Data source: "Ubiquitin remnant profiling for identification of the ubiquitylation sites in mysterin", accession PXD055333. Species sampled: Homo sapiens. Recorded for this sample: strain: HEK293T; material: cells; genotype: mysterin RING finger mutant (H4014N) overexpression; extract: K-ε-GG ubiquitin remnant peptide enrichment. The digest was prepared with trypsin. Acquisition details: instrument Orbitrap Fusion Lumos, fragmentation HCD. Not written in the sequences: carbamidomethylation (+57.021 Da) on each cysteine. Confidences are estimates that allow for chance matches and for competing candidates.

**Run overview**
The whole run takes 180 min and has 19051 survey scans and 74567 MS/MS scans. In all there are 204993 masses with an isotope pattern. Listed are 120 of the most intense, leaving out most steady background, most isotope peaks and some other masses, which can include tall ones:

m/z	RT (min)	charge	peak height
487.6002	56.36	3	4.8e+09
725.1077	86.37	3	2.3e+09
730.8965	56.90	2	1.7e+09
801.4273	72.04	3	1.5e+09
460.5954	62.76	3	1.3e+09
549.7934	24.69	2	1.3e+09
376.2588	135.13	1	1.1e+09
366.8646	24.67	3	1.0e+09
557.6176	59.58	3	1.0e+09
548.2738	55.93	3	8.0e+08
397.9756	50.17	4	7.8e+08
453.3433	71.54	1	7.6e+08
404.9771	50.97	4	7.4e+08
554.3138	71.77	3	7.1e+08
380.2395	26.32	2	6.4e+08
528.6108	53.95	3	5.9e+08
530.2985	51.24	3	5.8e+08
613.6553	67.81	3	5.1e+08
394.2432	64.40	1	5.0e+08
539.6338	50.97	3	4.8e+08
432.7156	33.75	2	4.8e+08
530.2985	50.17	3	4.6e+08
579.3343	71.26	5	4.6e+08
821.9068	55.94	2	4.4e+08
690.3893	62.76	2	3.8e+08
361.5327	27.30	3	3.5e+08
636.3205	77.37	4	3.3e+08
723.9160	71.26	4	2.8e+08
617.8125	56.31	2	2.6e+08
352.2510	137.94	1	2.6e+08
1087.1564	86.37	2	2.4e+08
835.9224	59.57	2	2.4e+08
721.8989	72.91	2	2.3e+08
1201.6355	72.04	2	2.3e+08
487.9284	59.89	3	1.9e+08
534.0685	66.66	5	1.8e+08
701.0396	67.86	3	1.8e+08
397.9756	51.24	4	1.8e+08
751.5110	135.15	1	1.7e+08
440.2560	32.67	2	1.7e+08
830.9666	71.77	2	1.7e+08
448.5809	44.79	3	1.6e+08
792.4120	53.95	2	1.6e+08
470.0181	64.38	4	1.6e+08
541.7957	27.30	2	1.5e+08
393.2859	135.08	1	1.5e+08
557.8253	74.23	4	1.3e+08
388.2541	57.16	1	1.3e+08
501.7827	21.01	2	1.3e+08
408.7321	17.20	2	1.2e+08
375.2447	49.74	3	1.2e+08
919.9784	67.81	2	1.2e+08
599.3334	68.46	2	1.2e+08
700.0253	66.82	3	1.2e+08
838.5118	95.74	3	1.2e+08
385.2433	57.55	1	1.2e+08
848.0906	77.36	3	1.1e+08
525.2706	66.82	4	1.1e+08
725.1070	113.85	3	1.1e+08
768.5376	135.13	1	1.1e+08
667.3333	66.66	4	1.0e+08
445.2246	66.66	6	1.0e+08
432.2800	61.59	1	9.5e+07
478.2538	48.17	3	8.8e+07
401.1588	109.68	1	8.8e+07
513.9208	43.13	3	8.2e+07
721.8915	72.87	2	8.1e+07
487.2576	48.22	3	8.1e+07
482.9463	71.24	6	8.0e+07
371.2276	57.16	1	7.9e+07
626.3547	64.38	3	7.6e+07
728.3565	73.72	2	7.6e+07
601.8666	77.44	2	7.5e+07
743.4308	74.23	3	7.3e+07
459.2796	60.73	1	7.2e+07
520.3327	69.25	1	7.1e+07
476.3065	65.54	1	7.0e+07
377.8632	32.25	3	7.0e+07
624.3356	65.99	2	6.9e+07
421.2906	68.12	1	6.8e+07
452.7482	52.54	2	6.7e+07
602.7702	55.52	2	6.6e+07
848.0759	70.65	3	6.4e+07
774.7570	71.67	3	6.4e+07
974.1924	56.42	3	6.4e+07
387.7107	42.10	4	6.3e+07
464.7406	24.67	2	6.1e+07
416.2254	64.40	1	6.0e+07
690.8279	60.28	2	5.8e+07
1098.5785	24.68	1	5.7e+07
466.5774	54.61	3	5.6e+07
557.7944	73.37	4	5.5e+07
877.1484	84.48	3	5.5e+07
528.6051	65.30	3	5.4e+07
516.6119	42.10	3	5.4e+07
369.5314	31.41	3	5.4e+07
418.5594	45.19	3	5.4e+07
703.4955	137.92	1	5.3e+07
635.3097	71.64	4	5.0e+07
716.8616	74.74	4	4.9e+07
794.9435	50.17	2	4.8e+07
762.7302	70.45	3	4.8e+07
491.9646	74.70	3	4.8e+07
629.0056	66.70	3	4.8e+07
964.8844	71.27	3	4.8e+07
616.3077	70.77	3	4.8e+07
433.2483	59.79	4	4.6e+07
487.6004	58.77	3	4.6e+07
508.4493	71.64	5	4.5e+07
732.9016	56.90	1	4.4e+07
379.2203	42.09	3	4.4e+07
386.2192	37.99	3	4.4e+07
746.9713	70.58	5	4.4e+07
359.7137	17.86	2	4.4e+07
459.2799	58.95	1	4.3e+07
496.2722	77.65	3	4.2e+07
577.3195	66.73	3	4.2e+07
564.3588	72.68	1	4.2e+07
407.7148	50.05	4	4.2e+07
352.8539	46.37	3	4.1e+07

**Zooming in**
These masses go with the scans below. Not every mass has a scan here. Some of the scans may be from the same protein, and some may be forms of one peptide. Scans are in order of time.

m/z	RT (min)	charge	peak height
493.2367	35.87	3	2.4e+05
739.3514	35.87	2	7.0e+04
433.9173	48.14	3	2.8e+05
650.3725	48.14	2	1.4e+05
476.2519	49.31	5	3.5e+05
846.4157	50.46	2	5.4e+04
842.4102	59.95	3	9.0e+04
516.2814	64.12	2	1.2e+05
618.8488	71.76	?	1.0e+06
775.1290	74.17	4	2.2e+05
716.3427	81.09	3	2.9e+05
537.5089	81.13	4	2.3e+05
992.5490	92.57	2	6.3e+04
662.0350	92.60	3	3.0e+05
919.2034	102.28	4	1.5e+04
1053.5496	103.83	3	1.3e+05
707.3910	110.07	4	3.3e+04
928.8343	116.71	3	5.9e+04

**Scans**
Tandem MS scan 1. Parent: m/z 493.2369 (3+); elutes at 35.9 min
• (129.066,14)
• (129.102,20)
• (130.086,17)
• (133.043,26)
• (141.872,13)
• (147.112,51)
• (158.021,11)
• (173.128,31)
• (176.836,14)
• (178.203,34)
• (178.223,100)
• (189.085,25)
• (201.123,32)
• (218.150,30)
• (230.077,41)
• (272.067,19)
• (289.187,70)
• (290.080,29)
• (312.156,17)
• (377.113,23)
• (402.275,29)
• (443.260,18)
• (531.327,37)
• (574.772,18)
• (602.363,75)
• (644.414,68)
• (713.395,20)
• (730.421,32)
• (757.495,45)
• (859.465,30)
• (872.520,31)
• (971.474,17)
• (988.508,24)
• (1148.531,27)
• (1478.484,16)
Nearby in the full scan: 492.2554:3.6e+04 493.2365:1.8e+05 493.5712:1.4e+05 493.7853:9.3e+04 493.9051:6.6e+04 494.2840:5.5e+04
Identified fragments: y1-H2O (129.10) | y1-NH3 (130.09) | imm C(cam) (133.04) | y1 (147.11) | a2 (173.13) | b2 (201.12) | y2 (218.15) | y3 (289.19) | EC internal (290.08) | b3-H2O (312.16) | SEC internal (377.11) | y4 (531.33) | y9++ (574.77) | y5 (602.36) | y6-NH3 (713.40) | y6 (730.42) | y7 (859.47) | y8-NH3 (971.47) | y8 (988.51) | y9 (1148.53)
Rank 1: LSECEEQAK(+114.04)AAK
Conf.: 99%
Not ruled out: n/a
Source protein: Staphylococcal nuclease domain-containing protein 1 (SND1, Q7KZF4)

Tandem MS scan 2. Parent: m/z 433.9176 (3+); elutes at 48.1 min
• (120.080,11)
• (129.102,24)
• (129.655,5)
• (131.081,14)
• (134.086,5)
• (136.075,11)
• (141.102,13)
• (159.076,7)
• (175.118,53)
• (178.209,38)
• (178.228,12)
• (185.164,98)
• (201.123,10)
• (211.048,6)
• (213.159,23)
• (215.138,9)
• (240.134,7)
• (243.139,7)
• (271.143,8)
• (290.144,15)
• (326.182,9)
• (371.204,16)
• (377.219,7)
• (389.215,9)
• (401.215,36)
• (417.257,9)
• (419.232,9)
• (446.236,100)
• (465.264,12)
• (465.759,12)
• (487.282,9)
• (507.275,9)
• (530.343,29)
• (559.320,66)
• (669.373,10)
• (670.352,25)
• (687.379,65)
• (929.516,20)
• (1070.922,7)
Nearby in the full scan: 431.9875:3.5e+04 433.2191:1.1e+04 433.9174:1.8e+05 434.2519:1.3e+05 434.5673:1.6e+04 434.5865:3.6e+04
Identified fragments: SA-CO internal (131.08) | SA internal (159.08) | y1 (175.12) | a2 (185.16) | b2 (213.16) | y2 (290.14) | y3-H2O (371.20) | y3 (389.22) | SAK(+114.04) internal (401.22) | y4 (446.24) | y7++ (465.26) | y5 (559.32) | y6-H2O (669.37) | y6-NH3 (670.35) | y6 (687.38) | y7 (929.52)
Rank 1: LVSAK(+114.04)QLGVDR
Conf.: 99%
Not ruled out: n/a
Source protein: Ribosome quality control complex subunit NEMF (NEMF, O60524)

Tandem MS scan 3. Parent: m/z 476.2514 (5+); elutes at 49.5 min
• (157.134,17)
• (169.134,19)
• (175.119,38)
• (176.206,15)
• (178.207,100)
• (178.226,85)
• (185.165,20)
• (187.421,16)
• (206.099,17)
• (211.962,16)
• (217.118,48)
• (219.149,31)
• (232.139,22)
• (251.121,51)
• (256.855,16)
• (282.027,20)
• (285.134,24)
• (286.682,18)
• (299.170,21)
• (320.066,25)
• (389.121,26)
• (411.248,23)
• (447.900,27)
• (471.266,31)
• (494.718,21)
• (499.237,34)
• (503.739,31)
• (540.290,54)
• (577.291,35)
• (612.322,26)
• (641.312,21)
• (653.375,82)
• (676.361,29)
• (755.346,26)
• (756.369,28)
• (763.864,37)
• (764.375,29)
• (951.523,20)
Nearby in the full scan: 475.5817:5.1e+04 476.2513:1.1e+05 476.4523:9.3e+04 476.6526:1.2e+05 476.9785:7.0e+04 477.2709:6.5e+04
Identified fragments: y1 (175.12) | b2 (285.13) | NAI internal (299.17) | y3 (411.25) | b8++ (494.72) | b4 (499.24) | y4 (540.29) | y5 (653.38) | y8 (951.52)
Rank 1: HFVDSHHQK(+114.04)PVNAIIEHVR
Conf.: 90%
Not ruled out: n/a
Source protein: Staphylococcal nuclease domain-containing protein 1 (SND1, Q7KZF4)

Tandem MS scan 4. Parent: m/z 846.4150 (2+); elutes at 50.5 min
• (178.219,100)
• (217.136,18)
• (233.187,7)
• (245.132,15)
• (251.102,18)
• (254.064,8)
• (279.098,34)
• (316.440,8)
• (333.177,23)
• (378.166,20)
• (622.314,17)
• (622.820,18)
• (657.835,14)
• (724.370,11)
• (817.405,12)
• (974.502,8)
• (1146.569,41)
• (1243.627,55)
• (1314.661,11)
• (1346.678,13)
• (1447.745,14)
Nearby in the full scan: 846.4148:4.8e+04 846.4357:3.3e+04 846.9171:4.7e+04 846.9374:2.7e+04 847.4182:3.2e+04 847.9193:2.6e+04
Identified fragments: a2 (251.10) | b2 (279.10) | b3 (378.17) | y10++ (622.31) | y10++ M+1 (622.82) | y11++ (657.84) | y9 (1146.57) | y10 (1243.63) | y11 (1314.66)
Rank 1: DYVAPTANLDQK(+114.04)DK
Conf.: 70%
Not ruled out: DYVAPTANLDQKDK(+114.04) 20%
Same sequence; the site is what is uncertain.
Source protein: Staphylococcal nuclease domain-containing protein 1 (SND1, Q7KZF4)

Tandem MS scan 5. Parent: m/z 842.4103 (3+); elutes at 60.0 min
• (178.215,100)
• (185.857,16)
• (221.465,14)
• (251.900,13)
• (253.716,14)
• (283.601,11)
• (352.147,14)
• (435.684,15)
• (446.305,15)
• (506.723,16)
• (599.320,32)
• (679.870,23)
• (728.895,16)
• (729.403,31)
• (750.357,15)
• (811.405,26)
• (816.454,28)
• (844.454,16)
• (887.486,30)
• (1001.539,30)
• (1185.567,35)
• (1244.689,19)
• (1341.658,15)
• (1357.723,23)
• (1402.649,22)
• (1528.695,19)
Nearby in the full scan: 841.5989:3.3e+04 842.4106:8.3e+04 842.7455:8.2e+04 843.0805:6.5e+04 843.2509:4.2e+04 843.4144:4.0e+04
Identified fragments: b6 (599.32) | b8 (811.41) | y7 (844.45) | y10 (1185.57)
Rank 1: RAAATQPDAK(+114.04)DTPDEPWAFPAR
Conf.: 60%
Not ruled out: n/a
Source protein: Staphylococcal nuclease domain-containing protein 1 (SND1, Q7KZF4), if the peptide is right

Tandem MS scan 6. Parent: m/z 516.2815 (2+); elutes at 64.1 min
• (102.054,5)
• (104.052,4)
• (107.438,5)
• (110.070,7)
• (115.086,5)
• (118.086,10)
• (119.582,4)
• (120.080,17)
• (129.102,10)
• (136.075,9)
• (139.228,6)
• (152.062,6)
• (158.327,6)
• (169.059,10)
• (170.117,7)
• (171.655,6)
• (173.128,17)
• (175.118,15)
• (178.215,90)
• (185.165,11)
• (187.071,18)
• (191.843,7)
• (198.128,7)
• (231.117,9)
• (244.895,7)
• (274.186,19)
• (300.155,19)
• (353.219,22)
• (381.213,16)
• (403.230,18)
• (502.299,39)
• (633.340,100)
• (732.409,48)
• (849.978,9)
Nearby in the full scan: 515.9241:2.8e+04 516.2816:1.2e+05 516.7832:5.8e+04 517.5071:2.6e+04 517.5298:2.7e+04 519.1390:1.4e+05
Identified fragments: a1 (102.05) | imm M (104.05) | b2-H2O (169.06) | y1 (175.12) | b2 (187.07) | VM internal (231.12) | y2 (274.19) | b3 (300.16) | b4-H2O (381.21) | y3 (403.23) | y4 (502.30) | y5 (633.34) | y6 (732.41)
Rank 1: EGLVMVEVR
Conf.: 99%
Not ruled out: n/a
Source protein: Staphylococcal nuclease domain-containing protein 1 (SND1, Q7KZF4)

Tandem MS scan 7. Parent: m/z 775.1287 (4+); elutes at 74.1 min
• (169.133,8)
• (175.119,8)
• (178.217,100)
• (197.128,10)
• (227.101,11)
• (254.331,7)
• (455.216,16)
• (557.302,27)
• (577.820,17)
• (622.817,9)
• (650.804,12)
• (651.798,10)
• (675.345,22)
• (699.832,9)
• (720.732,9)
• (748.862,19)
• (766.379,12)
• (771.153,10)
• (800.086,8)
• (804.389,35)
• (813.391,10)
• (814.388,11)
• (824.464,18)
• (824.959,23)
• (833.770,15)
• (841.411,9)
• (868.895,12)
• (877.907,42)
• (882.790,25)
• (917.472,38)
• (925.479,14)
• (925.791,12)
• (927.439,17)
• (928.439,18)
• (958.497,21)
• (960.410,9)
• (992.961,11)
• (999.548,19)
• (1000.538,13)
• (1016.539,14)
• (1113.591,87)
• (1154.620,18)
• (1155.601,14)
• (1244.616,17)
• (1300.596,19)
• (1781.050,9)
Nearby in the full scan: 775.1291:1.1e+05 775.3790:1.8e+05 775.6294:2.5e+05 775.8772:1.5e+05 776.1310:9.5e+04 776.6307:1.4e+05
Identified fragments: PV-CO internal (169.13) | y1 (175.12) | PV internal (197.13) | PVEE internal (455.22) | y8++ (557.30) | y9++ (622.82) | b10++ (650.80) | y4 (675.35) | b12++ (748.86) | y5 (804.39) | b13++ (813.39) | b14-H2O++ (868.90) | b14++ (877.91) | y6 (917.47) | b15++ (927.44) | b16++ (992.96) | y7 (1016.54) | y8 (1113.59) | b10 (1300.60)
Rank 1: EKVWAHYEEQPVEEVMPVLEEK(+114.04)ER
Conf.: 90%
Not ruled out: n/a
Source protein: Staphylococcal nuclease domain-containing protein 1 (SND1, Q7KZF4)

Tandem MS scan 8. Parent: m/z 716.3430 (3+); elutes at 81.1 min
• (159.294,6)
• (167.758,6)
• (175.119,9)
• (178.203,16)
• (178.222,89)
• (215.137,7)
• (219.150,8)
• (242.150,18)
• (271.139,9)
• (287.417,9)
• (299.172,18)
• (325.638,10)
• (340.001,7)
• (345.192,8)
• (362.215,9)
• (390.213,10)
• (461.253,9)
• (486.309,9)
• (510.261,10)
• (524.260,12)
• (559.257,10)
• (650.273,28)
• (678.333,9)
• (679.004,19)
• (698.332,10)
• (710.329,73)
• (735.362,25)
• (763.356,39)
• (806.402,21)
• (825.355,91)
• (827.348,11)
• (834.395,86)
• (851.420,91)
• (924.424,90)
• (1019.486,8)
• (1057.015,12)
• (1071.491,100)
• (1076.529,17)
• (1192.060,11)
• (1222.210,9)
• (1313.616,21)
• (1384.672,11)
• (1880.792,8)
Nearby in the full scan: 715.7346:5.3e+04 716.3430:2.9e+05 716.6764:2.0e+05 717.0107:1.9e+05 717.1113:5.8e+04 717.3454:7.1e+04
Identified fragments: y1 (175.12) | b5++ (325.64) | K(+114.04)F internal (390.21) | AK(+114.04)F internal (461.25) | y3 (524.26) | b5 (650.27) | y5 (710.33) | a6 (735.36) | b6 (763.36) | a7 (806.40) | y6 (825.36) | b7 (834.40) | y7 (924.42) | y8 (1071.49) | b8 (1076.53) | y9 (1313.62) | y10 (1384.67)
Rank 1: RGEFCIAK(+114.04)FVDGEWYR
Conf.: 99%
Not ruled out: n/a
Source protein: Staphylococcal nuclease domain-containing protein 1 (SND1, Q7KZF4)

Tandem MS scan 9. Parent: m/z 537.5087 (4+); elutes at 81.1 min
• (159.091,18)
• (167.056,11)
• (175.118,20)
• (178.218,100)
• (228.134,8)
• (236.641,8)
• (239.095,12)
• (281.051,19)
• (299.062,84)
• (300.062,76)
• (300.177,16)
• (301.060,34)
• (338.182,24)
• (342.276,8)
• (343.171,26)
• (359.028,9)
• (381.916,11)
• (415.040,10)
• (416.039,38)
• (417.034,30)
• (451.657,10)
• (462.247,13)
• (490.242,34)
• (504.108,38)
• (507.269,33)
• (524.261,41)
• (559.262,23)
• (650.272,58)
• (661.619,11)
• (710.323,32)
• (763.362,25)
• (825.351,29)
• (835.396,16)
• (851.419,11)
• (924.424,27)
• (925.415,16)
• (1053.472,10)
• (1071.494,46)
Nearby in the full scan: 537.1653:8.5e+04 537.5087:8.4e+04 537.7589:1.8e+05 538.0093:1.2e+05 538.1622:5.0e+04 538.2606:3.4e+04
The same neutral mass as scan 8, at another charge and at about the same time. Recurring here: scan 8's b5, b6, y1, y3, y5, y6, y7 and y8.
Identified fragments: imm W (159.09) | y1 (175.12) | y2 (338.18) | b3 (343.17) | a4 (462.25) | b4 (490.24) | y3 (524.26) | b5 (650.27) | y5 (710.32) | b6 (763.36) | y6 (825.35) | y7 (924.42) | y8-H2O (1053.47) | y8 (1071.49)
Rank 1: RGEFCIAK(+114.04)FVDGEWYR
Conf.: 99%
Not ruled out: n/a
Source protein: Staphylococcal nuclease domain-containing protein 1 (SND1, Q7KZF4)

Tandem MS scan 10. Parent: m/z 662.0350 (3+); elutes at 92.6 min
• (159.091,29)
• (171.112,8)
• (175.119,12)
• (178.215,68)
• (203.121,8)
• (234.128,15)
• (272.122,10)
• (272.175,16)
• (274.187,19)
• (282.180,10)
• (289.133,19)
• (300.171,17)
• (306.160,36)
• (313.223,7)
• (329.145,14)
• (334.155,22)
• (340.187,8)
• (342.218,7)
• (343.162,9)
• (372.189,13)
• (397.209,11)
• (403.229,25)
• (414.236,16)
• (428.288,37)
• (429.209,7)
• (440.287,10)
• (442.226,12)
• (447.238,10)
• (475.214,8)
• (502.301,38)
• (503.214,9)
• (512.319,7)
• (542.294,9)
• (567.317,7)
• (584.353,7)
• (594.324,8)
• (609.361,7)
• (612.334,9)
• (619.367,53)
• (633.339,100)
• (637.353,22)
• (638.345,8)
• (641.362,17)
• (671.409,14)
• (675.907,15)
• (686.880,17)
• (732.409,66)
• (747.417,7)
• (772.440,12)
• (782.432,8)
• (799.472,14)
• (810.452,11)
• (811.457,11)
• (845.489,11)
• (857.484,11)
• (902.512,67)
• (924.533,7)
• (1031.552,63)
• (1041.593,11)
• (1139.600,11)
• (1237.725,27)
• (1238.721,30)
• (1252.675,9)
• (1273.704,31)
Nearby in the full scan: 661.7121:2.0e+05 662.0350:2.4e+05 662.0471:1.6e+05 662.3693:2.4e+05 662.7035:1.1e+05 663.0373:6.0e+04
Compared with scan 6, this peptide measures about 952.53 Da heavier. The peaks in common include that scan's y1, y2, y3, y4, y5 and y6. Moved by the same mass: scan 6's b2 to 1139.60 (b11 here), b3 to 1252.68 (b12 here).
Identified fragments: GL internal (171.11) | y1 (175.12) | b3 (272.12) | y2 (274.19) | b4 (329.15) | K(+114.04)E internal (372.19) | y3 (403.23) | a5 (414.24) | K(+114.04)EG internal (429.21) | b5 (442.23) | y4 (502.30) | GLVK(+114.04) internal (512.32) | K(+114.04)EGL internal (542.29) | b7-H2O (594.32) | b7 (612.33) | y5 (633.34) | y10++ (637.35) | y11++ (686.88) | y6 (732.41) | b15-H2O++ (782.43) | y7 (845.49) | y8 (902.51) | y9 (1031.55) | b11 (1139.60) | b12 (1252.68) | y10 (1273.70)
Rank 1: GDVGLGLVK(+114.04)EGLVMVEVR
Conf.: 99%
Not ruled out: n/a
Source protein: Staphylococcal nuclease domain-containing protein 1 (SND1, Q7KZF4)

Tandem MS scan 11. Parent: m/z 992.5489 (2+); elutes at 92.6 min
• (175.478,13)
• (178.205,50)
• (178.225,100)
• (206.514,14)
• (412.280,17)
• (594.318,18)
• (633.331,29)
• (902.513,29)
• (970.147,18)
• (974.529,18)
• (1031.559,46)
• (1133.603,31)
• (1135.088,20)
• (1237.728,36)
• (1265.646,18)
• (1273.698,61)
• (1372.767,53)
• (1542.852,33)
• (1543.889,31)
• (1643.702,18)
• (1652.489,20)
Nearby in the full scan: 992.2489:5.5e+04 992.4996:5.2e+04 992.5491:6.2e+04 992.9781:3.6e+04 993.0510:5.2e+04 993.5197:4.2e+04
Same neutral mass as scan 10, at another charge and at about the same time. Recurring here: scan 10's y8, y9 and y10.
Identified fragments: b7-H2O (594.32) | y8 (902.51) | y9 (1031.56) | y10 (1273.70) | y11 (1372.77) | y13 (1542.85)
Rank 1: GDVGLGLVK(+114.04)EGLVMVEVR
Conf.: 90%
Not ruled out: n/a
Source protein: Staphylococcal nuclease domain-containing protein 1 (SND1, Q7KZF4)

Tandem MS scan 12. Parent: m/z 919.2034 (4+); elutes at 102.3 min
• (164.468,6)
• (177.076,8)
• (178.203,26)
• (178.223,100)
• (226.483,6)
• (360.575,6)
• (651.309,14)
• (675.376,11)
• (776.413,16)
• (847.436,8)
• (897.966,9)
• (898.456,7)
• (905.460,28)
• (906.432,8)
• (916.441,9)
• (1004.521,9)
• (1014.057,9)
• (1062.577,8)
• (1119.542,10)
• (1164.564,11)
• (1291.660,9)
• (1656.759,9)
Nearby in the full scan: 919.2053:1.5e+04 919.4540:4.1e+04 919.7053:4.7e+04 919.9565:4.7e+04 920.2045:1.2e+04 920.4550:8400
Identified fragments: b5 (651.31) | y6 (675.38) | y7 (776.41) | b7 (847.44) | y8 (905.46) | y9 (1004.52) | y10 (1119.54) | b19++ (1164.56)
Rank 1: SASYK(+114.04)PVFVTEITDDLHFYVQDVETGTQLEK
Conf.: 90%
Not ruled out: n/a
Source protein: Staphylococcal nuclease domain-containing protein 1 (SND1, Q7KZF4)

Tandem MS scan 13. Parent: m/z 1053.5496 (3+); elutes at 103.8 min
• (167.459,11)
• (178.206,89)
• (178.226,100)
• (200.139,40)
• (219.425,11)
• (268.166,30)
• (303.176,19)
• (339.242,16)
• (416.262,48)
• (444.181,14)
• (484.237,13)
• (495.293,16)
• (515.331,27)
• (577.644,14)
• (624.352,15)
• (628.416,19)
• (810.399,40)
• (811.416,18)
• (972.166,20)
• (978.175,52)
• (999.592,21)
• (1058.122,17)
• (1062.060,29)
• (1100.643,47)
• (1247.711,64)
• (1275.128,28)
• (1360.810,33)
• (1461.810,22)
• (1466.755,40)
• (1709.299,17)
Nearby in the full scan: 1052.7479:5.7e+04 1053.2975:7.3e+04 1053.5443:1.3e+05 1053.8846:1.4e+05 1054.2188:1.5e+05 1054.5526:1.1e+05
Identified fragments: a2 (200.14) | LPG internal (268.17) | y2 (303.18) | y3 (416.26) | b5 (495.29) | y4 (515.33) | y9++ (624.35) | y5 (628.42) | y7 (999.59) | y8 (1100.64) | y9 (1247.71) | y10 (1360.81)
Rank 1: NLPGLVQEGEPFSEEATLFTK(+114.04)ELVLQR
Conf.: 90%
Not ruled out: n/a
Source protein: Staphylococcal nuclease domain-containing protein 1 (SND1, Q7KZF4)

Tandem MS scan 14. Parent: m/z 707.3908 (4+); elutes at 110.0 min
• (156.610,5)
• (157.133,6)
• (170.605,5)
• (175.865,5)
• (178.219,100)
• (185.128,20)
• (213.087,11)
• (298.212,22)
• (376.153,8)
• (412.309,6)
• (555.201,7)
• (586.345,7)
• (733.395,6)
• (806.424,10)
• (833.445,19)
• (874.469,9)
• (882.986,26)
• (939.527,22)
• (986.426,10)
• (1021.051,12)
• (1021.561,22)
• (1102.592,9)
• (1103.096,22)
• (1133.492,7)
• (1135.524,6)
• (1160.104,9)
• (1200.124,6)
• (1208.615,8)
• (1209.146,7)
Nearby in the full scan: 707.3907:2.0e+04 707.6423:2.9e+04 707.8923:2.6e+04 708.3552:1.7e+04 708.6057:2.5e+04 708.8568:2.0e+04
Identified fragments: a2 (157.13) | b2 (185.13) | PD internal (213.09) | b3 (298.21) | PDY internal (376.15) | y12++ (733.40) | y14++ (833.45) | y15-NH3++ (874.47) | y15++ (882.99) | y16++ (939.53) | y17++ (1021.05) | y17++ M+1 (1021.56) | y18++ (1102.59) | y18++ M+1 (1103.10) | y19++ (1160.10) | y20-NH3++ (1200.12) | y20++ (1208.62)
Rank 1: ALLLPDYYLVTVMLSGIKCPTFRR
Conf.: 90%
Not ruled out: n/a
Source protein: Staphylococcal nuclease domain-containing protein 1 (SND1, Q7KZF4)

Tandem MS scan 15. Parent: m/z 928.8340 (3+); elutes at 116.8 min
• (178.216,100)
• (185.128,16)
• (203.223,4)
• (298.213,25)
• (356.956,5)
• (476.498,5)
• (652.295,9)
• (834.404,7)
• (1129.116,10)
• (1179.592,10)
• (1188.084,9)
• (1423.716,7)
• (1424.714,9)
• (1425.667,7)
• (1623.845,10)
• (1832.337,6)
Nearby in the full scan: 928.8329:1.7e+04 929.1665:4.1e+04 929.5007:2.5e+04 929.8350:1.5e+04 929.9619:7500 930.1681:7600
Identified fragments: b2 (185.13) | b3 (298.21) | PDYYL internal (652.30) | y9 (1179.59) | y11 (1423.72) | y11 M+1 (1424.71) | y13 (1623.85)
Rank 1: ALLLPDYYLVTVMLSGIK(+114.04)CPTFR
Conf.: 60%
Not ruled out: n/a
Source protein: Staphylococcal nuclease domain-containing protein 1 (SND1, Q7KZF4), if the peptide is right

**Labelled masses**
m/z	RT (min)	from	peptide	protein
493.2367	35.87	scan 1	LSECEEQAK(+114.04)AAK	SND1
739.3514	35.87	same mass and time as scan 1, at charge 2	LSECEEQAK(+114.04)AAK	SND1
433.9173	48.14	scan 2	LVSAK(+114.04)QLGVDR	NEMF
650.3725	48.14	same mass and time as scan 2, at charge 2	LVSAK(+114.04)QLGVDR	NEMF
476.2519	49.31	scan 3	HFVDSHHQK(+114.04)PVNAIIEHVR	SND1
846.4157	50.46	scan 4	DYVAPTANLDQK(+114.04)DK (site uncertain)	SND1
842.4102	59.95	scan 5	RAAATQPDAK(+114.04)DTPDEPWAFPAR (uncertain)	SND1, if the peptide is right
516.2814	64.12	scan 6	EGLVMVEVR	SND1
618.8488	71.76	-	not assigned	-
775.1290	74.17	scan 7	EKVWAHYEEQPVEEVMPVLEEK(+114.04)ER	SND1
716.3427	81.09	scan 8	RGEFCIAK(+114.04)FVDGEWYR	SND1
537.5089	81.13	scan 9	RGEFCIAK(+114.04)FVDGEWYR	SND1
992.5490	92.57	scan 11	GDVGLGLVK(+114.04)EGLVMVEVR	SND1
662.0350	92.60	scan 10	GDVGLGLVK(+114.04)EGLVMVEVR	SND1
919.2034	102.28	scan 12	SASYK(+114.04)PVFVTEITDDLHFYVQDVETGTQLEK	SND1
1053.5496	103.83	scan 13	NLPGLVQEGEPFSEEATLFTK(+114.04)ELVLQR	SND1
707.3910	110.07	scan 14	ALLLPDYYLVTVMLSGIKCPTFRR	SND1
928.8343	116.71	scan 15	ALLLPDYYLVTVMLSGIK(+114.04)CPTFR (uncertain)	SND1, if the peptide is right

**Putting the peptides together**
- Scans 1, 3, 4, 6, 7, 8, 9, 10, 11, 12, 13 and 14: 10 peptides of Staphylococcal nuclease domain-containing protein 1 (SND1, Q7KZF4). These scans cover residues 149-160, 185-203, 210-233, 328-341, 566-592, 655-709, 732-747 and 849-866 of its 910 residues. Scans 5 and 15 may belong here too.